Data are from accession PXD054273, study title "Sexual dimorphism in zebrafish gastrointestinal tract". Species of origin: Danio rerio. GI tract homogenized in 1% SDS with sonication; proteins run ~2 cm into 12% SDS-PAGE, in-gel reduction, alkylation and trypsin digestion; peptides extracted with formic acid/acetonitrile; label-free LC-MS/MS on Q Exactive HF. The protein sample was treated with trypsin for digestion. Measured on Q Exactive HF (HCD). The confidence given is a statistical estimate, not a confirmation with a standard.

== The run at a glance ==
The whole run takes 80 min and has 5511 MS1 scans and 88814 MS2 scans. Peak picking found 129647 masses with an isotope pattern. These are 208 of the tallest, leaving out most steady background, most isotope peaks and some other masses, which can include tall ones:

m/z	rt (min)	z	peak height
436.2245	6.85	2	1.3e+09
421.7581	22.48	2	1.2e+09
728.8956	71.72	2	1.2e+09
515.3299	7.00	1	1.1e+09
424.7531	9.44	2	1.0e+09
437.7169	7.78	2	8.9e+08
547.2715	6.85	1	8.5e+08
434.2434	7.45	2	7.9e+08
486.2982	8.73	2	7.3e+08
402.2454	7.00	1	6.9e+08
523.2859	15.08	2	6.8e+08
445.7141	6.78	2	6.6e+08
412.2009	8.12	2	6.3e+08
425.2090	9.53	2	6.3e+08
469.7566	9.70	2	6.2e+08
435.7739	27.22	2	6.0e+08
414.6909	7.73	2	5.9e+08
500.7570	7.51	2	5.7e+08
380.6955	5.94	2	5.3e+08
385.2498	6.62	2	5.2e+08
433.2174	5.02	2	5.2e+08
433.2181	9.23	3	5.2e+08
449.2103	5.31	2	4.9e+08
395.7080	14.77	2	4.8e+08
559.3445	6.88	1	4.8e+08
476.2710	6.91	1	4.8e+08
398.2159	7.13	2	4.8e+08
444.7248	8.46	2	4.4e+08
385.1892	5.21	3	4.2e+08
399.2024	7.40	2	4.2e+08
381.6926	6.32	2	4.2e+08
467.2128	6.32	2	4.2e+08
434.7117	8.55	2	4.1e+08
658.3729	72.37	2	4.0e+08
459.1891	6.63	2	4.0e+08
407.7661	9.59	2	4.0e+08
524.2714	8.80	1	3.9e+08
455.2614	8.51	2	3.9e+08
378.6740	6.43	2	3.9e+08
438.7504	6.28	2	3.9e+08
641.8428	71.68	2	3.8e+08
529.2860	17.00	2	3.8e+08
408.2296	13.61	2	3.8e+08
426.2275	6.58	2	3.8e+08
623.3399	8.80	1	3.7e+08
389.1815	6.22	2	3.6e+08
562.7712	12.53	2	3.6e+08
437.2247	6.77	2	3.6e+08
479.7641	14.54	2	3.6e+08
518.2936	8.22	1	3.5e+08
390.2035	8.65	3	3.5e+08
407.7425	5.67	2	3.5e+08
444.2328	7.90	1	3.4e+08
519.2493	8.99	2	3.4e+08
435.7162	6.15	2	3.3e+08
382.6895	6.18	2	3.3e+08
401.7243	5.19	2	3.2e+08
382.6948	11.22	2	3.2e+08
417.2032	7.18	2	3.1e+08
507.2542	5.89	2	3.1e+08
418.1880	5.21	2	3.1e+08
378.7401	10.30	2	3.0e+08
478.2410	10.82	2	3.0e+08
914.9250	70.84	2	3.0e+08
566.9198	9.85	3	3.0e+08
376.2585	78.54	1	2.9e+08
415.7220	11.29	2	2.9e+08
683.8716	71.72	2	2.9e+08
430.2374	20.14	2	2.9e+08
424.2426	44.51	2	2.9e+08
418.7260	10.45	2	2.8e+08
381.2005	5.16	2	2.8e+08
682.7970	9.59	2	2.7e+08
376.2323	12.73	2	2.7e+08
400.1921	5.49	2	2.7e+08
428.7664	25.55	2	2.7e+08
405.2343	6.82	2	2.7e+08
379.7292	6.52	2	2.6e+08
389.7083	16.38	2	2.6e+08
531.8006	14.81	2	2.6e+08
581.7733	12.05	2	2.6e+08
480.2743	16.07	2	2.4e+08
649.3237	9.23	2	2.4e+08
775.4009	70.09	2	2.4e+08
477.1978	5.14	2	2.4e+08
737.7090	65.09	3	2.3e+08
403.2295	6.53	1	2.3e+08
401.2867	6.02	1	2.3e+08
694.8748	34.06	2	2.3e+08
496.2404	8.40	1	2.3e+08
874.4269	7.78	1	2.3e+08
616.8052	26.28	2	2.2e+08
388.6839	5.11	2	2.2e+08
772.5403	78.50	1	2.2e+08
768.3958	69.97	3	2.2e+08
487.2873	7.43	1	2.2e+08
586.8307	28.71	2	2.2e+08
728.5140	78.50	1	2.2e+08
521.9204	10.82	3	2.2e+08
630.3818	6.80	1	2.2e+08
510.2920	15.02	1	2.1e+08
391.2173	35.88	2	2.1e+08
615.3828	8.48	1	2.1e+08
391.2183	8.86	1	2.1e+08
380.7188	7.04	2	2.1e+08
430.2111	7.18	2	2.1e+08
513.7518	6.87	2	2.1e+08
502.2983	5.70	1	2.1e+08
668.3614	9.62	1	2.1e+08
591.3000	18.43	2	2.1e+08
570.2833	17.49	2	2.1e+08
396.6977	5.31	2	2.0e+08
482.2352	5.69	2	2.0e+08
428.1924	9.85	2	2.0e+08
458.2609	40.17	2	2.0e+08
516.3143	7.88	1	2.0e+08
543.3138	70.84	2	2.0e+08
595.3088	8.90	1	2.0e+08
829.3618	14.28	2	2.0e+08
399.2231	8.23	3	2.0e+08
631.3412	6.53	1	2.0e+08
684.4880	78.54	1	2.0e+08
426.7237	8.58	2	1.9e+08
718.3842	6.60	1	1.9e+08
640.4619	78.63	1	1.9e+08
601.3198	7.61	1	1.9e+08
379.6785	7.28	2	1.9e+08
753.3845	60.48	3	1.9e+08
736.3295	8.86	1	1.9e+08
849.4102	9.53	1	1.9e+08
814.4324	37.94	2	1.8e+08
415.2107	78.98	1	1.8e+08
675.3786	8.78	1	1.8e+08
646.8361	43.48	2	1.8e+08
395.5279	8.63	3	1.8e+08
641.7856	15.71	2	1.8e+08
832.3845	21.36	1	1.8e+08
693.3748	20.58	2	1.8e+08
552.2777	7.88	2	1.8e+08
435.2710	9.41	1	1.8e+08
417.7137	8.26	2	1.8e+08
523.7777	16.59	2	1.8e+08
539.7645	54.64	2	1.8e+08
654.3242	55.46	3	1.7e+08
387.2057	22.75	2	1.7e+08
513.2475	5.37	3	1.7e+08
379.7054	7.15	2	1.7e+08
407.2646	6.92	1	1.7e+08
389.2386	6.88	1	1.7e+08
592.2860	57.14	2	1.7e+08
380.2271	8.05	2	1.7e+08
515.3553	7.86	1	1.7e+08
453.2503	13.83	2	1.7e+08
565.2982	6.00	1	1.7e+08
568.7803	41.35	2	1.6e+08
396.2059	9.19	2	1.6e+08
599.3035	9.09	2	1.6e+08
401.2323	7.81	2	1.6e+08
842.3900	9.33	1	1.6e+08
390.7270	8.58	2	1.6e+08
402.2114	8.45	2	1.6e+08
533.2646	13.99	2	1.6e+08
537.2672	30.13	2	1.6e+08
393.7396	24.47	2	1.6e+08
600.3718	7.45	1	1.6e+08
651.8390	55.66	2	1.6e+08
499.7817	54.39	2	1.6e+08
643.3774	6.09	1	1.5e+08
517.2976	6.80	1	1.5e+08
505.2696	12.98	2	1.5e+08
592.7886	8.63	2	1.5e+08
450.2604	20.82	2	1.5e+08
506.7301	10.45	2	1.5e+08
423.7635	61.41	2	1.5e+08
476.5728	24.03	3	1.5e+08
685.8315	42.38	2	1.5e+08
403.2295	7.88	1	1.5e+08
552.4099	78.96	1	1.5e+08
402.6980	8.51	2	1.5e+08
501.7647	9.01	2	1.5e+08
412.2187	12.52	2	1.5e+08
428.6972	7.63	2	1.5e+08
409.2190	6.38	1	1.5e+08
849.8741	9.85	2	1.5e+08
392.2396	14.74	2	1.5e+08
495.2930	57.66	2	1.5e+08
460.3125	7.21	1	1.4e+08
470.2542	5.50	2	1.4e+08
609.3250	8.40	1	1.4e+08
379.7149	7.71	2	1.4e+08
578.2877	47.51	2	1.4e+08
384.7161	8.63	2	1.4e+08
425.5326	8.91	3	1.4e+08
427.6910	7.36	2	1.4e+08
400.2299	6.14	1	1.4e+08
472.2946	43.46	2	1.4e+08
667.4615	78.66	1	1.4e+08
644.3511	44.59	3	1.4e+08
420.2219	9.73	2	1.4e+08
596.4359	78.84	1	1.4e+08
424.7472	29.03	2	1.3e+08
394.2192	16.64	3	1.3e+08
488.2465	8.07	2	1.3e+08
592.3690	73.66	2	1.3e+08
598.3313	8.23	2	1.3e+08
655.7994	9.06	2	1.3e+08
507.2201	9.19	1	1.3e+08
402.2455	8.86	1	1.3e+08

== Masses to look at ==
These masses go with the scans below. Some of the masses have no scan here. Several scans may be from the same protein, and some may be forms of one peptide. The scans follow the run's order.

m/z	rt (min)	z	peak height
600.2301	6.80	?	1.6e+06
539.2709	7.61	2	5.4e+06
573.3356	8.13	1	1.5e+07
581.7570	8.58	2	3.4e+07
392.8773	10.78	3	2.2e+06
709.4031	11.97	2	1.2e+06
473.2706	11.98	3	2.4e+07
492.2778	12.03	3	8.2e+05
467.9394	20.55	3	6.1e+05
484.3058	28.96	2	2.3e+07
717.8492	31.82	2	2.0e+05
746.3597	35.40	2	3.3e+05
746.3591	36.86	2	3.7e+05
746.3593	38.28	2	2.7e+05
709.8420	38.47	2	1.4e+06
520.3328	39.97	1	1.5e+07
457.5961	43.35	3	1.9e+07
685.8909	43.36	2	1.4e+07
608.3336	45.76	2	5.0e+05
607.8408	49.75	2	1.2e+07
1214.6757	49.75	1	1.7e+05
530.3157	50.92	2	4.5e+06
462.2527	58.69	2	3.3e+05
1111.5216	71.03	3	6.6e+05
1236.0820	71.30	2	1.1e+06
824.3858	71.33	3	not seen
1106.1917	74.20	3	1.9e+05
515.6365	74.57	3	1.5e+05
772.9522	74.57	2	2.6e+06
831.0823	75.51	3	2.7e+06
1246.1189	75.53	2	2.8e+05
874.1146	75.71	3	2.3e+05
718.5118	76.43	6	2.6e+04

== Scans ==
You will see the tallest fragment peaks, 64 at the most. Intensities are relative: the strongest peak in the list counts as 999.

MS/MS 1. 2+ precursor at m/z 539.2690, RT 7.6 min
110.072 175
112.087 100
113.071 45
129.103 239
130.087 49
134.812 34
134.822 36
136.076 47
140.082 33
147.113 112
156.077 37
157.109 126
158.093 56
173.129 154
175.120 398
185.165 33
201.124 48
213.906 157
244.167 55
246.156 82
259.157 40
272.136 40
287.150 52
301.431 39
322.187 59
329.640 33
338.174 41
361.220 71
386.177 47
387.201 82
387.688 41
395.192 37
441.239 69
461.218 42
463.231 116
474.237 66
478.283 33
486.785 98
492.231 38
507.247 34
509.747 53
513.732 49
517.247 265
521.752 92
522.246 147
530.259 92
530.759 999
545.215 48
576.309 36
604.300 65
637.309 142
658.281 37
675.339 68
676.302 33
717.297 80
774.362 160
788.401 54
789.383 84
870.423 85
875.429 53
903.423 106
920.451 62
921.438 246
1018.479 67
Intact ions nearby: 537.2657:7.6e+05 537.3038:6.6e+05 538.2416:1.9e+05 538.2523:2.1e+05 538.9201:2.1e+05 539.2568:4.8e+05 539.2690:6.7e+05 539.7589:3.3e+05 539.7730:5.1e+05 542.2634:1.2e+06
Fragment annotation: 175.120: y1+ +R, 474.237: y4+ +ANN, 637.309: y5+ +Y, 774.362: y6+ +H, 387.688: y6++, 921.438: y7+ +F, 461.218: y7++, 441.239: b3+ +RFH, 604.300: b4+ +Y, 675.339: b5+ +A, 338.174: b5++, 789.383: b6+ +N, 395.192: b6++, 903.423: b7+ +N, 157.109: y1-H2O+, 158.093: y1-NH3+, 272.136: y2-NH3+, 386.177: y3-NH3+, 287.150: b2-NH3+, 576.309: a4+, 875.429: a7+, 530.259: prec-H2O++, 530.759: prec-NH3++, 110.072: immonium H, 112.087: immonium R-NH3, 136.076: immonium Y
Potential peptides:
  RFHYANNR | 0.99

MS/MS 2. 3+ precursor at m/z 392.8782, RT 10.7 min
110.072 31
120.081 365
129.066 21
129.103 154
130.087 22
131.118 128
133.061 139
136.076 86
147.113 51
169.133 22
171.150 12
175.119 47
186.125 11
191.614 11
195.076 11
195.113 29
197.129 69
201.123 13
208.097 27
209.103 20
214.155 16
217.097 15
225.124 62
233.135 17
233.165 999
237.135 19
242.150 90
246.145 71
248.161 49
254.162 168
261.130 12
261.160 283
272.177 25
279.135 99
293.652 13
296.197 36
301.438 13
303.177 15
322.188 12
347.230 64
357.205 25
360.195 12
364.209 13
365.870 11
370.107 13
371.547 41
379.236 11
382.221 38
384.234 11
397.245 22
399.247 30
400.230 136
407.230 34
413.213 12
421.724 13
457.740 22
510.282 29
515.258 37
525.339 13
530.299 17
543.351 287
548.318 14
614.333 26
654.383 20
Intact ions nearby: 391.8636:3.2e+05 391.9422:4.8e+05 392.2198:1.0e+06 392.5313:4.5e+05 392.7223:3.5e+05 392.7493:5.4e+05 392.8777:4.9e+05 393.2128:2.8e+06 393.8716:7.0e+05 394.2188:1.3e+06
Fragment annotation: 279.135: y2+ +PY, 407.230: y3+ +K, 254.162: b2+ +RP, 382.221: b3+ +Q, 191.614: b3++, 510.282: b4+ +Q, 237.135: b2-NH3+, 364.209: b3-H2O+, 371.547: prec-CH4SO+++, 136.076: immonium Y
Potential peptides:
  RPQQM(+15.99)IKPY | 0.55

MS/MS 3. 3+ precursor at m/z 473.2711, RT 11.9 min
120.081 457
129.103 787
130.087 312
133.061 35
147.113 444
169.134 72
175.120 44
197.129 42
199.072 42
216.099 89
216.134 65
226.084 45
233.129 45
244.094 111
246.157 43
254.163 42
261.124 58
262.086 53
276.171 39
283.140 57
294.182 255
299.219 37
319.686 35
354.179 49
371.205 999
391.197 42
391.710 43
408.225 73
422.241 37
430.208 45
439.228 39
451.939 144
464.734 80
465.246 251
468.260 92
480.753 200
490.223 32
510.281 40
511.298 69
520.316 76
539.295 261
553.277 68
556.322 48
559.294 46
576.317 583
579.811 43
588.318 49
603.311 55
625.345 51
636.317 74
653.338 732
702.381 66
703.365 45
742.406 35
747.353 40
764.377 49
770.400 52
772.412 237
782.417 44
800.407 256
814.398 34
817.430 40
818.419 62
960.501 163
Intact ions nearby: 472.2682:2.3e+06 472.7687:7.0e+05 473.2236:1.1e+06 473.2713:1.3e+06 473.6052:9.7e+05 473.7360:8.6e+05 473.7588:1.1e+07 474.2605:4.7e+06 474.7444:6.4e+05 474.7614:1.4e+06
Fragment annotation: 147.113: y1+ +K, 520.316: y4+ +PYL, 254.163: b2+ +RP, 510.281: b4+ +QQ, 770.400: b6+ +M(+15.99)I, 579.811: b9++ +KPY, 129.103: y1-H2O+, 130.087: y1-NH3+, 742.406: a6+, 451.939: prec-CH4SO+++
Potential peptides:
  RPQQM(+15.99)IKPYLK | 0.90

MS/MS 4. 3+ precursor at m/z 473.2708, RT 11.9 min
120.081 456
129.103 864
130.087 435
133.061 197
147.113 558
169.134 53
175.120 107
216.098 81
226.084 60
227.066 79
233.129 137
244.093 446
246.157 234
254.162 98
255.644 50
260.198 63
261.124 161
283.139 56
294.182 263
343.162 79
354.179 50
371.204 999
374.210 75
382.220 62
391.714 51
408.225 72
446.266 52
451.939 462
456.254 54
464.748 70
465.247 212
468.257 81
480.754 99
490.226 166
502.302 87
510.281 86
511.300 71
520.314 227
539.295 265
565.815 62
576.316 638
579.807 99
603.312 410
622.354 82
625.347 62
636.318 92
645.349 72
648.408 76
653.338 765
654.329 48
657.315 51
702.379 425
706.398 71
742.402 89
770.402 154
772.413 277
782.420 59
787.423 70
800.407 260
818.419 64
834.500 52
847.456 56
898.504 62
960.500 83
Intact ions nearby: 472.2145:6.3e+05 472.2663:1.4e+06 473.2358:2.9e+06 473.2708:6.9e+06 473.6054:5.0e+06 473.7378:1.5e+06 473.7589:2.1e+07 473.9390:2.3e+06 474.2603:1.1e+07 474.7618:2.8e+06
The same precursor as scan 3 and at about the same time. The peaks in common include that scan's b2+, b4+, b6+, b9++, y1+ and y4+.
Fragment annotation: 147.113: y1+ +K, 260.198: y2+ +L, 520.314: y4+ +PY, 648.408: y5+ +K, 254.162: b2+ +RP, 382.220: b3+ +Q, 510.281: b4+ +Q, 255.644: b4++, 657.315: b5+ +M(+15.99), 770.402: b6+ +I, 898.504: b7+ +K, 579.807: b9++ +PY, 129.103: y1-H2O+, 130.087: y1-NH3+, 502.302: y4-H2O+, 706.398: b6-CH4SO+, 834.500: b7-CH4SO+, 742.402: a6+, 451.939: prec-CH4SO+++
Potential peptides:
  RPQQM(+15.99)IKPYLK | 0.99

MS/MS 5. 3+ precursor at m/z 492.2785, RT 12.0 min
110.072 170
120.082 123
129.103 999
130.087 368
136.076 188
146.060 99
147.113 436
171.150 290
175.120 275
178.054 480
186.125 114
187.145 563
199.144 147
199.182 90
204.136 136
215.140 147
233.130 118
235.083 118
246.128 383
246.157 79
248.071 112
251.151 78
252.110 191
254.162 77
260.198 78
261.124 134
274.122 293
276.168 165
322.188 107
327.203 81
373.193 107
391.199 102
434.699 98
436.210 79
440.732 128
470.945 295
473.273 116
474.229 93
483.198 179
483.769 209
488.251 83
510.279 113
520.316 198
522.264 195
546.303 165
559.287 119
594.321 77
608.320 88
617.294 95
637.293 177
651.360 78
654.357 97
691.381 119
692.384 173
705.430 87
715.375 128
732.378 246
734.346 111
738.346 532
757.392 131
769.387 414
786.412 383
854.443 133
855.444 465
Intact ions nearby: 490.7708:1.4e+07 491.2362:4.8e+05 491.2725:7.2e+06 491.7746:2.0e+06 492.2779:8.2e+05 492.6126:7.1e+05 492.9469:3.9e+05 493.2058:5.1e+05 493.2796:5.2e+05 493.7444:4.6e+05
Fragment annotation: 147.113: y1+ +K, 260.198: y2+ +L, 520.316: y4+ +PY, 705.430: y5+ +K(+57.02), 254.162: b2+ +RP, 510.279: b4+ +QQ, 608.320: b9++, 129.103: y1-H2O+, 130.087: y1-NH3+, 651.360: y10-NH3++, 470.945: prec-CH4SO+++, 136.076: immonium Y
Potential peptides:
  RPQQM(+15.99)IK(+57.02)PYLK | 0.40

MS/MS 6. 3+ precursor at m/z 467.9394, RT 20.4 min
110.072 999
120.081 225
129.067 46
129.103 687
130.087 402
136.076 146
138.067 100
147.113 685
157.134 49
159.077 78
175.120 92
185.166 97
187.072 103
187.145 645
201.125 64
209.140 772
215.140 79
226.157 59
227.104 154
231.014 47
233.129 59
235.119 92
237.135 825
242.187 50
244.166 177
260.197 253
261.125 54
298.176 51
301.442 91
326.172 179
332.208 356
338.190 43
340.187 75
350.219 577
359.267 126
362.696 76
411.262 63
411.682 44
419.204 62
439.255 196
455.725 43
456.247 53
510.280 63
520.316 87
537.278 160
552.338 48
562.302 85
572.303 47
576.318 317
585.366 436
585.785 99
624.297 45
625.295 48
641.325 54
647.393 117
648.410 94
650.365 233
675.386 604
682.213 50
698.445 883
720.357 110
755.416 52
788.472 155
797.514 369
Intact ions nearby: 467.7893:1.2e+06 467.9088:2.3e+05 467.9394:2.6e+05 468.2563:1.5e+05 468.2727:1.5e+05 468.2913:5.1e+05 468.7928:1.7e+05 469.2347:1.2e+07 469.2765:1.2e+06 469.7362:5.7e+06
Against scan 4, this peptide measures about 15.99 Da lighter. The peaks in common include that scan's b4+, y1+, y2+, y4+ and y5+. Moved by the same mass: that scan's b5+ to 641.325.
Fragment annotation: 147.113: y1+ +K, 260.197: y2+ +L, 520.316: y4+ +PY, 648.410: y5+ +K, 510.280: b4+, 641.325: b5+ +M, 129.103: y1-H2O+, 130.087: y1-NH3+, 242.187: y2-H2O+, 237.135: b2-NH3+, 624.297: b5-NH3+, 136.076: immonium Y
Potential peptides:
  RPQQMIKPYLK | 0.99

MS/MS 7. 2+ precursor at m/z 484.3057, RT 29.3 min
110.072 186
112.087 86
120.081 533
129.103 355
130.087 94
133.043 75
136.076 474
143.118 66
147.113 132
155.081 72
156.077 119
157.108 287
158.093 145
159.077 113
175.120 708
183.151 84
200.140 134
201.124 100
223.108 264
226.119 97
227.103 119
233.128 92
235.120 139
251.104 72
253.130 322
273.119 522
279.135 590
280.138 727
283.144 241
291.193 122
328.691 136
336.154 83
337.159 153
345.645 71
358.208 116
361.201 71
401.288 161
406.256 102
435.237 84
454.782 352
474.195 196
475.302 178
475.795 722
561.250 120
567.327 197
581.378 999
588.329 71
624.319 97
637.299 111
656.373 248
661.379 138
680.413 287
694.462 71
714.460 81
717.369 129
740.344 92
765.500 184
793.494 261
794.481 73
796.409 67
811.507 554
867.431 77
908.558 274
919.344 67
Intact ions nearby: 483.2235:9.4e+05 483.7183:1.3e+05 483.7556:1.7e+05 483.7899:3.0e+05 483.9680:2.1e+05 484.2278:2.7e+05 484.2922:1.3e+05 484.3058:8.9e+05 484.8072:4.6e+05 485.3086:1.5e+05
Fragment annotation: 175.120: y1+ +R, 401.288: y3+ +LL, 714.460: y6+ +IAE, 811.507: y7+ +P, 406.256: y7++, 567.327: b5+, 680.413: b6+ +L, 793.494: b7+ +L, 157.108: y1-H2O+, 158.093: y1-NH3+, 794.481: y7-NH3+, 765.500: a7+, 475.302: prec-H2O++, 475.795: prec-NH3++, 112.087: immonium R-NH3
Potential peptides:
  RPIAELLR | 0.80

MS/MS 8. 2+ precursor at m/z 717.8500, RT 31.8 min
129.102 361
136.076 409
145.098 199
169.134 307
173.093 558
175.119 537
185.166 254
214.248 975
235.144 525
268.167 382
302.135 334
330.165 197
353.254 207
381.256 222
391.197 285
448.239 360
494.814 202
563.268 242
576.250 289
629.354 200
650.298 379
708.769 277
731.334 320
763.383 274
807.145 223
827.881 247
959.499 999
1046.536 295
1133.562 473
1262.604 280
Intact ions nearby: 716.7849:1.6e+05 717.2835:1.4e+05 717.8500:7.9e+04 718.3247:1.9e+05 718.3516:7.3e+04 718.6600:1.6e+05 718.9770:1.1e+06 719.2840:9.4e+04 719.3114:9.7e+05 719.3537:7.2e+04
Fragment annotation: 175.119: y1+ +R, 448.239: y3+ +C(+57.02)L, 563.268: y4+ +D, 650.298: y5+ +S, 763.383: y6+ +L, 959.499: y8+ +PV, 1046.536: y9+ +S, 1133.562: y10+ +S, 1262.604: y11+ +E, 173.093: b2+ +TA, 302.135: b3+ +E, 145.098: a2+
Potential peptides:
  TAESSPVLSDC(+57.02)LR | 0.99

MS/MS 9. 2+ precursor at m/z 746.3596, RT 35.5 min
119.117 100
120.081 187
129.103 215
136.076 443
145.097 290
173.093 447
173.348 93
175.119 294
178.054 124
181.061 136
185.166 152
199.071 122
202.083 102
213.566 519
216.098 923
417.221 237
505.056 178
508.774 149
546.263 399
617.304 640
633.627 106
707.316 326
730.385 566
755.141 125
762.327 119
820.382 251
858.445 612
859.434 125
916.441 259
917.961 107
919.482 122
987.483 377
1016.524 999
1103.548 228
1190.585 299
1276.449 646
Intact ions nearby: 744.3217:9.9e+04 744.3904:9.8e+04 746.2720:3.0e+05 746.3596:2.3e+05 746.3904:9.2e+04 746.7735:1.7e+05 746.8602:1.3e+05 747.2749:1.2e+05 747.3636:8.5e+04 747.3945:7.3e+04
Against scan 8, this peptide measures about 57.02 Da heavier. Recurring here: that scan's b2+ and y1+. Moved by the same mass: that scan's y5+ to 707.316, y8+ to 1016.524, y9+ to 1103.548, y10+ to 1190.585.
Fragment annotation: 175.119: y1+ +R, 707.316: y5+, 1016.524: y8+ +PVL, 1103.548: y9+ +S, 1190.585: y10+ +S, 173.093: b2+ +TA, 145.097: a2+
Potential peptides:
  TAESSPVLSD(+57.02)C(+57.02)LR | 0.70

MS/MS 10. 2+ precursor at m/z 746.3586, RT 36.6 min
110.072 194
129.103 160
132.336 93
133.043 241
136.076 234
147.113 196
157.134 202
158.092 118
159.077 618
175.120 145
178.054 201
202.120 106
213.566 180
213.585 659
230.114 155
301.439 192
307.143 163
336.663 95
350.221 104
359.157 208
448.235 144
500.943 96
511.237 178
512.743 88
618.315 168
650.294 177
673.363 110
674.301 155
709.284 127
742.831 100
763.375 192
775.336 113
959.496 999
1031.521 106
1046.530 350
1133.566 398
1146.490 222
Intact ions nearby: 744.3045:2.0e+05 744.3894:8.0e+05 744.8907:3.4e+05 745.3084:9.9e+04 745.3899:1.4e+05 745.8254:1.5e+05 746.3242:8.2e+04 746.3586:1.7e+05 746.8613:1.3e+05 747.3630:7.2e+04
Relative to scan 8, this peptide measures about 57.02 Da heavier. Shared peaks include scan 8's y1+, y3+, y5+, y6+, y8+, y9+ and y10+. Shifted by that mass: scan 8's b2+ to 230.114, b3+ to 359.157.
Fragment annotation: 175.120: y1+ +R, 448.235: y3+ +C(+57.02)L, 650.294: y5+ +SD, 763.375: y6+ +L, 959.496: y8+ +PV, 1046.530: y9+ +S, 1133.566: y10+ +S, 159.077: b1+ +(+57.02)-T, 230.114: b2+ +A, 359.157: b3+ +E, 158.092: y1-NH3+, 202.120: a2+, 133.043: immonium C(cam)
Potential peptides:
  (+57.02)-TAESSPVLSDC(+57.02)LR | 0.85

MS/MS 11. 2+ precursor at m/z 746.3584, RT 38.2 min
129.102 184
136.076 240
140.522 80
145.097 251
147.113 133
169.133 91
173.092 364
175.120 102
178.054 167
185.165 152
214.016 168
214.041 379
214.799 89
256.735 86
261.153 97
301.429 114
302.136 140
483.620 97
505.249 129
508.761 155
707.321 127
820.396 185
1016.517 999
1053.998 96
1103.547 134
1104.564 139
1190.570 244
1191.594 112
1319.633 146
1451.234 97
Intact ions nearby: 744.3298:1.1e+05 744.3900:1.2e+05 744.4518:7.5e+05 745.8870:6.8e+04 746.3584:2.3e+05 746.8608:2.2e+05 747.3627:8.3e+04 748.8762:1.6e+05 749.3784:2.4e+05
Against scan 8, the neutral mass is about 57.02 Da heavier. Shared peaks include that scan's b2+, b3+ and y1+. Moved by the same mass: scan 8's y5+ to 707.321, y6+ to 820.396, y8+ to 1016.517, y9+ to 1103.547, y10+ to 1190.570.
Fragment annotation: 175.120: y1+ +R, 707.321: y5+, 820.396: y6+ +L, 1016.517: y8+ +PV, 508.761: y8++, 1103.547: y9+ +S, 1190.570: y10+ +S, 1319.633: y11+ +E, 173.092: b2+ +TA, 302.136: b3+ +E, 145.097: a2+
Potential peptides:
  TAESSPVLSD(+57.02)C(+57.02)LR | 0.60

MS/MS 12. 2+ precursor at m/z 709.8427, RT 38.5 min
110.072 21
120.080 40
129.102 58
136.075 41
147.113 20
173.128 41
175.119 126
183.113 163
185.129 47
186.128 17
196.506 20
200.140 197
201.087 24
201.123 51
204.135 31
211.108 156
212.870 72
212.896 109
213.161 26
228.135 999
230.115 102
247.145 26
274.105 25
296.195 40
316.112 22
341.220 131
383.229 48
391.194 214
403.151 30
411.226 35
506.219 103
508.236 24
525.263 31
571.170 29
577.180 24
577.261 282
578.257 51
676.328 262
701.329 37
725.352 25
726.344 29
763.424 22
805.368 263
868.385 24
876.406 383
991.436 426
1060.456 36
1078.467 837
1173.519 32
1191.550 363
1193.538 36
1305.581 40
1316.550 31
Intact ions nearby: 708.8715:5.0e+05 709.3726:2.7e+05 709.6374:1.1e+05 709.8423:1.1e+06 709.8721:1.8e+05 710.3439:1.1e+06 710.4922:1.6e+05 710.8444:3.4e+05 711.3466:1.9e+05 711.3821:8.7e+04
Fragment annotation: 175.119: y1+ +R, 391.194: y3+ +SE, 506.219: y4+ +D, 577.261: y5+ +A, 676.328: y6+ +V, 805.368: y7+ +E, 876.406: y8+ +A, 991.436: y9+ +D, 1078.467: y10+ +S, 1191.550: y11+ +L, 228.135: b2+ +LN, 341.220: b3+ +L, 1060.456: y10-H2O+, 211.108: b2-NH3+, 411.226: b4-NH3+, 525.263: b5-H2O+, 725.352: b7-H2O+, 200.140: a2+, 701.329: prec-NH3++, 173.128: int. LS-CO, 183.113: int. LS-H2O, 201.087: int. AE, 201.123: int. LS, 274.105: int. SDA, 316.112: int. DAE
Potential peptides:
  LNLSDAEVADSER | 0.99

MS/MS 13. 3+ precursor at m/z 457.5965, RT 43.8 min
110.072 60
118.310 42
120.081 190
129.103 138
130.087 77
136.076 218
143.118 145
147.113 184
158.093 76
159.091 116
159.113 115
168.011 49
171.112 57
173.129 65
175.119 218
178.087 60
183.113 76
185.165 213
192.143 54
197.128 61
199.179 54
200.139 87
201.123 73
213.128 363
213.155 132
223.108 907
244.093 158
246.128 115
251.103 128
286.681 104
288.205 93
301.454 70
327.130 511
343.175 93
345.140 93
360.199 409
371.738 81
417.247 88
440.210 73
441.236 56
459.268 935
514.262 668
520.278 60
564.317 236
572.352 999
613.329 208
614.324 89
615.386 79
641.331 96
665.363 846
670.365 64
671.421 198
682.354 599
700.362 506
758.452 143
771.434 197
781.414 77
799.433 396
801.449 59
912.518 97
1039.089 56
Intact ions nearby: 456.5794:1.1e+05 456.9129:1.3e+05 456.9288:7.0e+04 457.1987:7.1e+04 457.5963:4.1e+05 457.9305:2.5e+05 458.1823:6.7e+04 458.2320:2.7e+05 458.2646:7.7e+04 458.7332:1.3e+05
Fragment annotation: 175.119: y1+ +R, 360.199: y3+ +NA, 459.268: y4+ +V, 572.352: y5+ +L, 286.681: y5++, 671.421: y6+ +V, 758.452: y7+ +S, 514.262: b4+, 613.329: b5+ +V, 700.362: b6+ +S, 799.433: b7+ +V, 912.518: b8+ +L, 158.093: y1-NH3+, 343.175: y3-NH3+, 682.354: b6-H2O+, 781.414: b7-H2O+, 771.434: a7+
Potential peptides:
  RIEDVSVLVNAR | 0.99

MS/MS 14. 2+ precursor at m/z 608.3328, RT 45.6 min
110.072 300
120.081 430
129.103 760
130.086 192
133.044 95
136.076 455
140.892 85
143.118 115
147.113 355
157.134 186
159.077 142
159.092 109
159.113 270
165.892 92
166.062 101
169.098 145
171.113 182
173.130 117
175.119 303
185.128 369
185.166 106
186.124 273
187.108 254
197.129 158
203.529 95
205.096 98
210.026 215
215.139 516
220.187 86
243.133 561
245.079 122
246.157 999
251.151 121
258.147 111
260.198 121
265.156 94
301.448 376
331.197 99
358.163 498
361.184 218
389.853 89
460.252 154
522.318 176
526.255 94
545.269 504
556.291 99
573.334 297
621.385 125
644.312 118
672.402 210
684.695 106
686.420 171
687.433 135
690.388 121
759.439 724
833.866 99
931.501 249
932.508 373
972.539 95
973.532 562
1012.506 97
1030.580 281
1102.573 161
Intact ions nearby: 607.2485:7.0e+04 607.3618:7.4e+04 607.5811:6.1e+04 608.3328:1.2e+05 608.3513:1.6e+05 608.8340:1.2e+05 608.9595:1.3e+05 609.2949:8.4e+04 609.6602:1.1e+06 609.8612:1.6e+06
Fragment annotation: 175.119: y1+ +R, 246.157: y2+ +A, 361.184: y3+ +N(+0.98), 460.252: y4+ +V, 573.334: y5+ +L, 672.402: y6+ +V, 759.439: y7+ +S, 973.532: y9+ +DV, 1102.573: y10+ +E, 243.133: b2+ +IE, 358.163: b3+ +D, 526.255: b5-H2O+, 215.139: a2+
Potential peptides:
  IEDVSVLVN(+0.98)AR | 0.99

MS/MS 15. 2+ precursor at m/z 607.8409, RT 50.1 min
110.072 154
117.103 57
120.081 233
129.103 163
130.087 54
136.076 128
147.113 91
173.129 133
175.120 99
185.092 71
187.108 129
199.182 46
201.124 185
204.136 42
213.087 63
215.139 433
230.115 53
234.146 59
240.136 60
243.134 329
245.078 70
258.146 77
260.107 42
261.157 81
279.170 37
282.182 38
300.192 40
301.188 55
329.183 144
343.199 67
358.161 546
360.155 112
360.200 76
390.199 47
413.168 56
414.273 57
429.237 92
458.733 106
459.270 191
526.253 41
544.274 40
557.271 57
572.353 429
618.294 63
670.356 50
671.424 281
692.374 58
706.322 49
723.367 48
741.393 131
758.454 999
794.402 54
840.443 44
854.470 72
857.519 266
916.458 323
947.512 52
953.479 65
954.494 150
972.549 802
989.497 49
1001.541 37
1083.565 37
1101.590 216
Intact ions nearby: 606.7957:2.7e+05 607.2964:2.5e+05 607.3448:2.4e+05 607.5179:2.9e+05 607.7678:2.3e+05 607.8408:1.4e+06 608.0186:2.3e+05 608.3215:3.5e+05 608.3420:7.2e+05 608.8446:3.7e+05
Relative to scan 14, this peptide measures about 0.98 Da lighter. The peaks in common include that scan's b2+, b3+ and y1+. Shifted by that mass: scan 14's y3+ to 360.200, y4+ to 459.270, y5+ to 572.353, y6+ to 671.424, y7+ to 758.454.
Fragment annotation: 175.120: y1+ +R, 360.200: y3+ +NA, 459.270: y4+ +V, 572.353: y5+ +L, 671.424: y6+ +V, 758.454: y7+ +S, 857.519: y8+ +V, 972.549: y9+ +D, 1101.590: y10+ +E, 243.134: b2+ +IE, 358.161: b3+ +D, 526.253: b5-H2O+, 215.139: a2+, 187.108: int. VS, 245.078: int. ED, 282.182: int. SVL-H2O, 300.192: int. SVL
Potential peptides:
  IEDVSVLVNAR | 0.99

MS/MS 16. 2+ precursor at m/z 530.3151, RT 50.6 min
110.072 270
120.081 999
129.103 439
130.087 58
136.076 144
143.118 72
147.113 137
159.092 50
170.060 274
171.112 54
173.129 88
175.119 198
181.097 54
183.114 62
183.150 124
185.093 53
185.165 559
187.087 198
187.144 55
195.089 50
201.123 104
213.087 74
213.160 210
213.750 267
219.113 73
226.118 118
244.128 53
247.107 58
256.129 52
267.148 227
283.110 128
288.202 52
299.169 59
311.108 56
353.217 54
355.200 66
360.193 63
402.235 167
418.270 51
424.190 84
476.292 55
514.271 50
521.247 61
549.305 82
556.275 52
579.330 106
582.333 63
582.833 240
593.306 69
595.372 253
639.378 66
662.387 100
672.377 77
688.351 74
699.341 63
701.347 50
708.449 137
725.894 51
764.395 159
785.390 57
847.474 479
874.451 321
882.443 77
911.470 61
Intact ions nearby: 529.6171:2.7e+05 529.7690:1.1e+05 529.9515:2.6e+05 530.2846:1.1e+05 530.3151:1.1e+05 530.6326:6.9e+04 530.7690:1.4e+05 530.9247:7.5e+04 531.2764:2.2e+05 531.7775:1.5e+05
Fragment annotation: 147.113: y1+ +K, 418.270: y4+ +TGL, 549.305: y5+ +M, 662.387: y6+ +L, 847.474: y8+ +GQ, 213.160: b2+ +VI, 129.103: y1-H2O+, 130.087: y1-NH3+, 185.165: a2+
Potential peptides:
  VIGQLMTGLK | 0.99
Probably mixed in: M(+15.99)YLPDDKLGLHLR (3+, m/z 529.62): 175.119: y1+, 288.202: y2+, 311.108: b2+, 424.190: b3+, 521.247: b4+, 595.372: y5+, 708.449: y6+

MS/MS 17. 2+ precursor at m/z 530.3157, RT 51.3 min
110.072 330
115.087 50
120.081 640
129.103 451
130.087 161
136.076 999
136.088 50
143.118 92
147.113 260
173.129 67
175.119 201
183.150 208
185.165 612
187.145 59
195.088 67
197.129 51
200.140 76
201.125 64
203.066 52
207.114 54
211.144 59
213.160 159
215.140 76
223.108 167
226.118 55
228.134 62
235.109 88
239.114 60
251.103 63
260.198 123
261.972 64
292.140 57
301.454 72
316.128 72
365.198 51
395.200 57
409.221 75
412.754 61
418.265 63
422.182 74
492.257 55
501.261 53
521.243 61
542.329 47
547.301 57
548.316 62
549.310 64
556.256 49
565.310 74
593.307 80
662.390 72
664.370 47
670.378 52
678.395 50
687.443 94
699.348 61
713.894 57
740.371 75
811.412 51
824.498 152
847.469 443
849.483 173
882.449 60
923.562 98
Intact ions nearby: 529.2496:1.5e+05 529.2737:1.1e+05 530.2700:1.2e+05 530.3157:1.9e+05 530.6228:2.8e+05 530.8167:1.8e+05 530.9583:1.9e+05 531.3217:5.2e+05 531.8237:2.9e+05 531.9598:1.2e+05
The same precursor as scan 16. The peaks in common include that scan's b2+, y1+, y4+, y5+, y6+ and y8+.
Fragment annotation: 147.113: y1+ +K, 260.198: y2+ +L, 418.265: y4+ +TG, 549.310: y5+ +M, 662.390: y6+ +L, 847.469: y8+ +GQ, 213.160: b2+ +VI, 129.103: y1-H2O+, 130.087: y1-NH3+, 185.165: a2+
Potential peptides:
  VIGQLMTGLK | 0.99

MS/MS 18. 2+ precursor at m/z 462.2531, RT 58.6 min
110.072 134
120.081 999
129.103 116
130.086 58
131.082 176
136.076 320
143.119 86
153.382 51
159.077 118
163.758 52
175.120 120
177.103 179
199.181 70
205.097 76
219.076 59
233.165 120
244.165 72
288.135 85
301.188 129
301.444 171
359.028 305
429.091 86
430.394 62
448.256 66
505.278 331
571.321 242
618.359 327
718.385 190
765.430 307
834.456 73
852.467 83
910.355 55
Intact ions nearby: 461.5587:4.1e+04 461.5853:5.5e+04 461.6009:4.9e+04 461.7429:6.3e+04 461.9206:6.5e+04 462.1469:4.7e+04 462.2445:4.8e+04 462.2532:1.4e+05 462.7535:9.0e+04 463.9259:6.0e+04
Fragment annotation: 244.165: y2+ +PK, 301.188: y3+ +G, 448.256: y4+ +F, 505.278: y5+ +G, 618.359: y6+ +L, 765.430: y7+ +F, 852.467: y8+ +S, 159.077: b2+ +AS, 129.103: y1-H2O+, 130.086: y1-NH3+, 834.456: y8-H2O+, 288.135: b3-H2O+, 131.082: a2+, 177.103: int. GF-CO, 205.097: int. GF, 120.081: immonium F
Potential peptides:
  ASFLGFGPK | 0.99

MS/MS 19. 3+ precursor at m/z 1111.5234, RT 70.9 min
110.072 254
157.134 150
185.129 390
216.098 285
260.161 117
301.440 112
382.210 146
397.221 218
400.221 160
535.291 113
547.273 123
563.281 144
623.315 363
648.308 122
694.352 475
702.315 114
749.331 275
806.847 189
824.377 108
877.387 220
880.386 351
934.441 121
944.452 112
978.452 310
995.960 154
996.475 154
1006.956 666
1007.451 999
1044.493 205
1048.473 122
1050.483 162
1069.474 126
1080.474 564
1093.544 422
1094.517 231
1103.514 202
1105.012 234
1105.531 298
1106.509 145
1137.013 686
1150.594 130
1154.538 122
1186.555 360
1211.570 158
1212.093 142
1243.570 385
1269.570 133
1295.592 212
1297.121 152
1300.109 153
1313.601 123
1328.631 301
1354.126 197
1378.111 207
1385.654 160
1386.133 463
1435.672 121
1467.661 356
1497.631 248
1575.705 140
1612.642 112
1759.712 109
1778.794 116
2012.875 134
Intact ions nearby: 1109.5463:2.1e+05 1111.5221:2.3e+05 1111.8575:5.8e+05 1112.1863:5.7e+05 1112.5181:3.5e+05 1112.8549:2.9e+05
Fragment annotation: 260.161: y2+ +IQ, 397.221: y3+ +H, 623.315: y5+ +PE, 694.352: y6+ +A, 1093.544: y10+, 547.273: y10++, 1295.592: y12+ +SD, 648.308: y12++, 749.331: y14++ +SD, 806.847: y15++ +D, 880.386: y16++ +F, 978.452: y18++ +PV, 2012.875: y19+ +G, 1006.956: y19++, 1080.474: y20++ +M(+15.99), 1137.013: y21++ +L, 1186.555: y22++ +V, 1243.570: y23++ +N, 1300.109: y24++ +L, 1328.631: y25++ +G, 1385.654: y26++ +N, 185.129: b2+ +LA, 400.221: b4+ +SQ, 563.281: b5+ +Y, 1048.473: y20-CH4SO++, 1105.012: y21-CH4SO++, 1211.570: y23-CH4SO++, 382.210: b4-H2O+, 944.452: b9-NH3+, 157.134: a2+, 535.291: a5+, 1105.531: prec-H2O+++, 216.098: int. SQ, 110.072: immonium H, 1007.451: y19++ isotope
Potential peptides:
  LASQYNGLNVLM(+15.99)GPVFDSDSDGRADAPEHIQ | 0.99

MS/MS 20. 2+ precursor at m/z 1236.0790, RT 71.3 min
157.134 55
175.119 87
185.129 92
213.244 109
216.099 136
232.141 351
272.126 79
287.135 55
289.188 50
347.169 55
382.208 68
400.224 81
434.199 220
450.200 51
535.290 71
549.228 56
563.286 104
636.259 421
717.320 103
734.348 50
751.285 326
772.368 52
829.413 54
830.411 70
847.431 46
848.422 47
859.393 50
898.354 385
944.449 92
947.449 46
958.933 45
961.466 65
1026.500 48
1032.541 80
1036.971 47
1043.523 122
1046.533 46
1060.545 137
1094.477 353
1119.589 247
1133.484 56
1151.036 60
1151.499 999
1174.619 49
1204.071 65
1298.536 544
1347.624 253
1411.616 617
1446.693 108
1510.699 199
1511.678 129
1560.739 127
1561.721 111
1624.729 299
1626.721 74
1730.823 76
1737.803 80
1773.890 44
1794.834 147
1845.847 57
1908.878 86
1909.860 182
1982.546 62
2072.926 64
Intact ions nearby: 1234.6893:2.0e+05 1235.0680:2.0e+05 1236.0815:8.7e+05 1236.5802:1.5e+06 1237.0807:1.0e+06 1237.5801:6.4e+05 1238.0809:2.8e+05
Compared with scan 19, this peptide measures about 861.40 Da lighter. Shared peaks include scan 19's b2+, b4+ and b5+. Moved by the same mass: that scan's y10+ to 232.141 (y2+ here).
Fragment annotation: 175.119: y1+ +R, 232.141: y2+ +G, 347.169: y3+ +D, 434.199: y4+ +S, 549.228: y5+ +D, 636.259: y6+ +S, 751.285: y7+ +D, 898.354: y8+ +F, 1094.477: y10+ +PV, 1151.499: y11+ +G, 1298.536: y12+ +M(+15.99), 1411.616: y13+ +L, 1510.699: y14+ +V, 1624.729: y15+ +N, 1737.803: y16+ +L, 1794.834: y17+ +G, 1908.878: y18+ +N, 185.129: b2+ +LA, 400.224: b4+ +SQ, 563.286: b5+ +Y, 734.348: b7+ +NG, 847.431: b8+ +L, 961.466: b9+ +N, 1060.545: b10+ +V, 1133.484: y11-H2O+, 1347.624: y13-CH4SO+, 1446.693: y14-CH4SO+, 1560.739: y15-CH4SO+, 382.208: b4-H2O+, 717.320: b7-NH3+, 830.411: b8-NH3+, 944.449: b9-NH3+, 1043.523: b10-NH3+, 157.134: a2+, 535.290: a5+, 216.099: int. SQ, 287.135: int. ASQ, 450.200: int. ASQY
Potential peptides:
  LASQYNGLNVLM(+15.99)GPVFDSDSDGR | 0.99

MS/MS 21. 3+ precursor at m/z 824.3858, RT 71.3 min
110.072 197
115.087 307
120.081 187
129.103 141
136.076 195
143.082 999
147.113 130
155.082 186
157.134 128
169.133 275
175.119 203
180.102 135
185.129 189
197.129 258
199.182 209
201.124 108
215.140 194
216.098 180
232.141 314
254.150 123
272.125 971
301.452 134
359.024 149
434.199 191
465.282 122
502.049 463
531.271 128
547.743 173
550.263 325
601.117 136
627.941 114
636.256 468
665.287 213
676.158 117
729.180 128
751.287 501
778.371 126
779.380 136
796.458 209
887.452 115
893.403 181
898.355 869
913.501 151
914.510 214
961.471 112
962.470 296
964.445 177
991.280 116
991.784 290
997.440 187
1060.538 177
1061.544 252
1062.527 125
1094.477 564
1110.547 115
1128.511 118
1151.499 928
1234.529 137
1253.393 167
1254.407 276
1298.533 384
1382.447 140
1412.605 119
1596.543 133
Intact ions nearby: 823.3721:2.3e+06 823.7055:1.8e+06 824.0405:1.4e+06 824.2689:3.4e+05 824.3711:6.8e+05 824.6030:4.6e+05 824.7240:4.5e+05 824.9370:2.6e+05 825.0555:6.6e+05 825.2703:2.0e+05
The same neutral mass as scan 20, in a different charge state and at about the same time. The peaks in common include that scan's y2+, y4+, y6+, y7+, y8+, y10+, y11+ and y12+.
Fragment annotation: 175.119: y1+ +R, 232.141: y2+ +G, 434.199: y4+ +SD, 636.256: y6+ +SD, 751.287: y7+ +D, 898.355: y8+ +F, 1094.477: y10+ +PV, 547.743: y10++, 1151.499: y11+ +G, 1298.533: y12+ +M(+15.99), 185.129: b2+ +LA, 961.471: b9+, 1060.538: b10+ +V, 1234.529: y12-CH4SO+, 254.150: b3-H2O+, 157.134: a2+, 120.081: immonium F, 136.076: immonium Y
Potential peptides:
  LASQYNGLNVLM(+15.99)GPVFDSDSDGR | 0.99

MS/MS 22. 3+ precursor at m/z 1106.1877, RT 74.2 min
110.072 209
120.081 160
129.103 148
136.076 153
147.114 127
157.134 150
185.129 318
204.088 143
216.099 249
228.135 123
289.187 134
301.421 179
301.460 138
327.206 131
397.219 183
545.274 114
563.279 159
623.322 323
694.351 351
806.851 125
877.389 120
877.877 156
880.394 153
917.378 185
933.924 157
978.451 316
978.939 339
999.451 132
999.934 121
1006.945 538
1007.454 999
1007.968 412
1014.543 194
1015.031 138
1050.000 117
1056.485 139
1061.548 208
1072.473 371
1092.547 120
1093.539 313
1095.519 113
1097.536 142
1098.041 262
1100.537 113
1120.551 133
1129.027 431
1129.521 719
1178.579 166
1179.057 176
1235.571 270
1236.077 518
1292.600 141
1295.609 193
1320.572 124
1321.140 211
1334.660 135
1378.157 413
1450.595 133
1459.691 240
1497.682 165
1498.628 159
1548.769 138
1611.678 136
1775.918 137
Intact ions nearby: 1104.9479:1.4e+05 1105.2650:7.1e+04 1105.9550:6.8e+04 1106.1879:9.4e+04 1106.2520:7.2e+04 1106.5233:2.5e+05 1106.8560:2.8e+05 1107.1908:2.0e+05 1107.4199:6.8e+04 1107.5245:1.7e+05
Relative to scan 19, the neutral mass is about 16.01 Da lighter. Recurring here: that scan's y5+, y6+, y10+, y12+, y15++, y16++, y18++ and y19++. Moved by the same mass, divided by the ion's charge: that scan's y20++ to 1072.473, y21++ to 1129.027, y23++ to 1235.571.
Fragment annotation: 397.219: y3+ +HIQ, 623.322: y5+ +PE, 694.351: y6+ +A, 1093.539: y10+, 1295.609: y12+ +SD, 1497.682: y14+ +SD, 806.851: y15++ +D, 880.394: y16++ +F, 978.451: y18++ +PV, 1006.945: y19++ +G, 1072.473: y20++ +M, 1129.027: y21++ +L, 1235.571: y23++ +NV, 185.129: b2+ +LA, 563.279: b5+ +SQY, 545.274: b5-H2O+, 157.134: a2+, 327.206: int. LNV, 110.072: immonium H, 120.081: immonium F, 136.076: immonium Y, 1007.454: y19++ isotope, 1129.521: y21++ isotope, 1236.077: y23++ isotope
Potential peptides:
  LASQYNGLNVLMGPVFDSDSDGRADAPEHIQ | 0.99

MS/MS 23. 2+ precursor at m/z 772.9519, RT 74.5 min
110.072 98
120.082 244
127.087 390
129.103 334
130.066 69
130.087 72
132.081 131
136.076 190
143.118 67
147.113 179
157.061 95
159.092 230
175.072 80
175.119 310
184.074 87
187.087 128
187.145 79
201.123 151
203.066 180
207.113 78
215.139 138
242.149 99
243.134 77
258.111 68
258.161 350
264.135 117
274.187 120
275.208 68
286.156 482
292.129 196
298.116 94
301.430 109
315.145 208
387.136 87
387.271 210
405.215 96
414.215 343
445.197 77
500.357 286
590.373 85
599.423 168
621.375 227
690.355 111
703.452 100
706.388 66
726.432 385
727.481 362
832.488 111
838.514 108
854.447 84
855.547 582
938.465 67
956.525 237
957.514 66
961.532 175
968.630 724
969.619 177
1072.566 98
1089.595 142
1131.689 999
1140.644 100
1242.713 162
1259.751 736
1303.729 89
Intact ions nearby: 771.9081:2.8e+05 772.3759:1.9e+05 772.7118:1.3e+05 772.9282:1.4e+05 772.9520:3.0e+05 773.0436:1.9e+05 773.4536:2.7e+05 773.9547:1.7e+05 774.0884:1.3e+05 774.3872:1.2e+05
Fragment annotation: 175.119: y1+ +R, 274.187: y2+ +V, 387.271: y3+ +L, 500.357: y4+ +L, 599.423: y5+ +V, 727.481: y6+ +Q, 855.547: y7+ +Q, 968.630: y8+ +L, 1131.689: y9+ +Y, 1259.751: y10+ +Q, 286.156: b2+ +VW, 414.215: b3+ +Q, 690.355: b5+ +YL, 838.514: y7-NH3+, 1242.713: y10-NH3+, 258.161: a2+, 242.149: int. LQ, 264.135: int. QY-CO, 292.129: int. QY, 315.145: int. WQ, 405.215: int. QYL, 136.076: immonium Y, 159.092: immonium W
Potential peptides:
  VWQYLQQVLLVR | 0.99
Probably mixed in: SDLEM(+15.99)QYETLQEELMALKK (3+, m/z 772.38): 147.113: y1+, 203.066: b2+, 275.208: y2+, 590.373: y5+, 703.452: y6+, 1089.595: y9+, 1303.729: y11+

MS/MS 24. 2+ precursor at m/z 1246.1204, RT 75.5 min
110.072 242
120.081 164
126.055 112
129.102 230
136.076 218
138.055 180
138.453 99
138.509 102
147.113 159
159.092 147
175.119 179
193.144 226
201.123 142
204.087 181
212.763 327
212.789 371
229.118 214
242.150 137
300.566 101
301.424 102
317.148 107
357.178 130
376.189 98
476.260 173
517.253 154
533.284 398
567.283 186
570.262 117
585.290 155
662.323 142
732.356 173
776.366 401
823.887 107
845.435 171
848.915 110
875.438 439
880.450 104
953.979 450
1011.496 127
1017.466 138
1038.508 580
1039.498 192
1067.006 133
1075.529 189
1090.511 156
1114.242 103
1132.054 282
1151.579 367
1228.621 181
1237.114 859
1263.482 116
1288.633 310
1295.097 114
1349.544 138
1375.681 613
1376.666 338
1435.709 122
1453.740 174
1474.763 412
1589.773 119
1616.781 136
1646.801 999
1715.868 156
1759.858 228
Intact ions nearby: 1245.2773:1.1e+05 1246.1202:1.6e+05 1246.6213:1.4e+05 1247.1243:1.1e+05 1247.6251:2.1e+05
Fragment annotation: 175.119: y1+ +R, 476.260: y4+ +PFG, 533.284: y5+ +G, 662.323: y6+ +E, 776.366: y7+ +N, 875.438: y8+ +V, 1038.508: y9+ +Y, 1151.579: y10+ +L, 1288.633: y11+ +H, 1375.681: y12+ +S, 1474.763: y13+ +V, 1589.773: y14+ +D, 1646.801: y15+ +G, 823.887: y15++, 1759.858: y16+ +I, 880.450: y16++, 953.979: y17++ +F, 1011.496: y18++ +D, 1075.529: y19++ +Q, 1132.054: y20++ +L, 229.118: b2+ +EV, 585.290: b5+ +LQD, 732.356: b6+ +F, 845.435: b7+ +I, 1453.740: b13+, 1616.781: b14+ +Y, 1715.868: b15+ +V, 1067.006: y19-NH3++, 567.283: b5-H2O+, 1435.709: b13-H2O+, 201.123: a2+, 1237.114: prec-H2O++, 242.150: int. LQ, 357.178: int. LQD, 376.189: int. DFI, 110.072: immonium H, 120.081: immonium F, 136.076: immonium Y
Potential peptides:
  EVLQDFIGDVSHLYVNEGPFGR | 0.99

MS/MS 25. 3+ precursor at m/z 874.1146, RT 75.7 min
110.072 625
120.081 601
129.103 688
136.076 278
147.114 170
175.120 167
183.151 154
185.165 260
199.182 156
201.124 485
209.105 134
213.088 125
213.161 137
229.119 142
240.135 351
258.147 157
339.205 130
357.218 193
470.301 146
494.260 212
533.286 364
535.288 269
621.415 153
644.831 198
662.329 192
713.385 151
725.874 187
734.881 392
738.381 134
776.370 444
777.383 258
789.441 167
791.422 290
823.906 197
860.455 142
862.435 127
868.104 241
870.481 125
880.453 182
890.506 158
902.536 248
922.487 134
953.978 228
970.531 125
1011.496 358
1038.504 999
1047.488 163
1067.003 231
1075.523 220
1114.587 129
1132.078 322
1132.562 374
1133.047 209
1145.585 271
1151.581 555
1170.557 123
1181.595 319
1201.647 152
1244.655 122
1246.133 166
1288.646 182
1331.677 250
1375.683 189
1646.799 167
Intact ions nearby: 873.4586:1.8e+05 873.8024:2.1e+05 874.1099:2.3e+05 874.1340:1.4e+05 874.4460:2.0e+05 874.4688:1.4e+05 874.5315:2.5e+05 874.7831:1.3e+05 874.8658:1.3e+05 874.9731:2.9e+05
Fragment annotation: 175.120: y1+ +R, 533.286: y5+, 662.329: y6+ +E, 776.370: y7+ +N, 1038.504: y9+ +YV, 1151.581: y10+ +L, 1288.646: y11+ +H, 644.831: y11++, 1375.683: y12+ +S, 1646.799: y15+ +GDV, 823.906: y15++, 880.453: y16++ +I, 953.978: y17++ +F, 1011.496: y18++ +D, 1075.523: y19++ +Q, 1132.078: y20++ +L, 1181.595: y21++ +V, 1246.133: y22++ +E, 258.147: b2+ +KE, 357.218: b3+ +V, 470.301: b4+ +L, 713.385: b6+ +QD, 860.455: b7+ +F, 1145.585: b10+ +IGD, 1244.655: b11+ +V, 1331.677: b12+ +S, 734.881: b13++ +H, 791.422: b14++ +L, 922.487: b16++ +YV, 1067.003: y19-NH3++, 240.135: b2-H2O+, 339.205: b3-H2O+, 725.874: b13-H2O++, 868.104: prec-NH3+++, 185.165: int. VL-CO, 201.124: int. EV-CO, 213.161: int. VL, 229.119: int. EV, 110.072: immonium H, 120.081: immonium F, 136.076: immonium Y
Potential peptides:
  KEVLQDFIGDVSHLYVNEGPFGR at M+1 | 0.99

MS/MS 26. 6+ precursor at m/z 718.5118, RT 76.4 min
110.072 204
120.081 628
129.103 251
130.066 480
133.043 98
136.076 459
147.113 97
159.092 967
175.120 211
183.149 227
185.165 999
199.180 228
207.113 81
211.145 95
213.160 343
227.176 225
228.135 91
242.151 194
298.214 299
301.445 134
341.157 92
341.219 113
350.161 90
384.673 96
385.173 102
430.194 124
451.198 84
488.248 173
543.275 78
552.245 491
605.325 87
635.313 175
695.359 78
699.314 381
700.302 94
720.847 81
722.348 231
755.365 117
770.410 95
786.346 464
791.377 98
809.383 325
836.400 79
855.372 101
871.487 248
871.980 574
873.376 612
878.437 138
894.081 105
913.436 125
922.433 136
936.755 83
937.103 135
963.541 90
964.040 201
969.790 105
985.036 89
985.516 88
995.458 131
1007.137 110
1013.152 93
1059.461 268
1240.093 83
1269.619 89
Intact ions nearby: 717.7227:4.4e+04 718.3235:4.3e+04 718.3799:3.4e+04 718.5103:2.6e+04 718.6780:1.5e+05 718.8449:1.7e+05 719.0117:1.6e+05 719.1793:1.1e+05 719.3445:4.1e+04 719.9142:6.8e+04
Fragment annotation: 175.120: y1+ +R, 451.198: y3+ +M(+15.99)E, 552.245: y4+ +T, 699.314: y5+ +F, 350.161: y5++, 786.346: y6+ +S, 873.376: y7+ +S, 1059.461: y8+ +W, 213.160: b2+ +VL, 341.219: b3+ +Q, 543.275: b5+ +SD, 770.410: b7+ +VQ, 1013.152: b26+++, 488.248: y4-CH4SO+, 635.313: y5-CH4SO+, 341.157: y5-H2O++, 722.348: y6-CH4SO+, 384.673: y6-H2O++, 809.383: y7-CH4SO+, 855.372: y7-H2O+, 995.458: y8-CH4SO+, 185.165: a2+, 183.149: int. PI-CO, 211.145: int. PI, 228.135: int. VQ, 242.151: int. LQ, 430.194: int. QSDV, 110.072: immonium H, 120.081: immonium F, 133.043: immonium C(cam), 136.076: immonium Y, 159.092: immonium W
Potential peptides:
  VLQSDVQYC(+57.02)VLNHHGFITAYNTHTHTPIWSSFTM(+15.99)ER | 0.90

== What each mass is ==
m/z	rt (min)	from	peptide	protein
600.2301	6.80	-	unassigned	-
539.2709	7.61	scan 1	RFHYANNR	Venom phosphodiesterase CdcPDE (A0AC58HZM9)
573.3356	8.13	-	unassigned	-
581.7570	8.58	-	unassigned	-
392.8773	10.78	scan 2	RPQQM(+15.99)IKPY (uncertain)	Venom phosphodiesterase CdcPDE (A0AC58HZM9), if the peptide is right
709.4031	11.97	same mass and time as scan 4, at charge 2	RPQQM(+15.99)IKPYLK	Venom phosphodiesterase CdcPDE (A0AC58HZM9)
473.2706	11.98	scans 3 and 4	RPQQM(+15.99)IKPYLK	Venom phosphodiesterase CdcPDE (A0AC58HZM9)
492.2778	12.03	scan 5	RPQQM(+15.99)IK(+57.02)PYLK (only a guess)	Venom phosphodiesterase CdcPDE (A0AC58HZM9), if the peptide is right
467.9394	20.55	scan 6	RPQQMIKPYLK	Venom phosphodiesterase CdcPDE (A0AC58HZM9)
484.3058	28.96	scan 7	RPIAELLR (uncertain)	Venom phosphodiesterase CdcPDE (A0AC58HZM9), if the peptide is right
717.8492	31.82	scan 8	TAESSPVLSDC(+57.02)LR	Venom phosphodiesterase CdcPDE (A0AC58HZM9)
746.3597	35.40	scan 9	TAESSPVLSD(+57.02)C(+57.02)LR (uncertain)	Venom phosphodiesterase CdcPDE (A0AC58HZM9), if the peptide is right
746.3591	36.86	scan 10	(+57.02)-TAESSPVLSDC(+57.02)LR	Venom phosphodiesterase CdcPDE (A0AC58HZM9)
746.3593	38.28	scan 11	TAESSPVLSD(+57.02)C(+57.02)LR (uncertain)	Venom phosphodiesterase CdcPDE (A0AC58HZM9), if the peptide is right
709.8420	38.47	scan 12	LNLSDAEVADSER	Venom phosphodiesterase CdcPDE (A0AC58HZM9)
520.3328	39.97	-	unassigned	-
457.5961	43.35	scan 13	RIEDVSVLVNAR	Venom phosphodiesterase CdcPDE (A0AC58HZM9)
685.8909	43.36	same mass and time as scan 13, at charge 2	RIEDVSVLVNAR	Venom phosphodiesterase CdcPDE (A0AC58HZM9)
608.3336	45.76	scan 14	IEDVSVLVN(+0.98)AR	Venom phosphodiesterase CdcPDE (A0AC58HZM9)
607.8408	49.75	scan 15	IEDVSVLVNAR	Venom phosphodiesterase CdcPDE (A0AC58HZM9)
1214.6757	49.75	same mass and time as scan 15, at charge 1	IEDVSVLVNAR	Venom phosphodiesterase CdcPDE (A0AC58HZM9)
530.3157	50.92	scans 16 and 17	VIGQLMTGLK	Venom phosphodiesterase CdcPDE (A0AC58HZM9)
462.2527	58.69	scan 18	ASFLGFGPK	Venom phosphodiesterase CdcPDE (A0AC58HZM9)
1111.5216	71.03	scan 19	LASQYNGLNVLM(+15.99)GPVFDSDSDGRADAPEHIQ	Venom phosphodiesterase CdcPDE (A0AC58HZM9)
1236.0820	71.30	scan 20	LASQYNGLNVLM(+15.99)GPVFDSDSDGR	Venom phosphodiesterase CdcPDE (A0AC58HZM9)
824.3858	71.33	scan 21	LASQYNGLNVLM(+15.99)GPVFDSDSDGR	Venom phosphodiesterase CdcPDE (A0AC58HZM9)
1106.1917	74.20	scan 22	LASQYNGLNVLMGPVFDSDSDGRADAPEHIQ	Venom phosphodiesterase CdcPDE (A0AC58HZM9)
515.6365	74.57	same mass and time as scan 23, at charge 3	VWQYLQQVLLVR	Venom phosphodiesterase CdcPDE (A0AC58HZM9)
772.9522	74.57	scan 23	VWQYLQQVLLVR	Venom phosphodiesterase CdcPDE (A0AC58HZM9)
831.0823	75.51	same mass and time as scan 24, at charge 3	EVLQDFIGDVSHLYVNEGPFGR	Venom phosphodiesterase CdcPDE (A0AC58HZM9)
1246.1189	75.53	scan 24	EVLQDFIGDVSHLYVNEGPFGR	Venom phosphodiesterase CdcPDE (A0AC58HZM9)
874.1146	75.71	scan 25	KEVLQDFIGDVSHLYVNEGPFGR at M+1	Venom phosphodiesterase CdcPDE (A0AC58HZM9)
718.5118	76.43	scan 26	VLQSDVQYC(+57.02)VLNHHGFITAYNTHTHTPIWSSFTM(+15.99)ER	Venom phosphodiesterase CdcPDE (A0AC58HZM9)

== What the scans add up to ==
- Scans 1, 3, 4, 6, 8, 10, 12, 13, 14, 15, 16, 17, 18, 19, 20, 21, 22, 23, 24, 25 and 26: 14 peptides of Venom phosphodiesterase CdcPDE (LOC100536156, A0AC58HZM9). These scans cover residues 343-352, 378-400, 423-433, 439-458, 487-495, 582-594, 604-652 and 710-752 of its 857 residues. Scans 2, 5, 7, 9 and 11 may belong here too.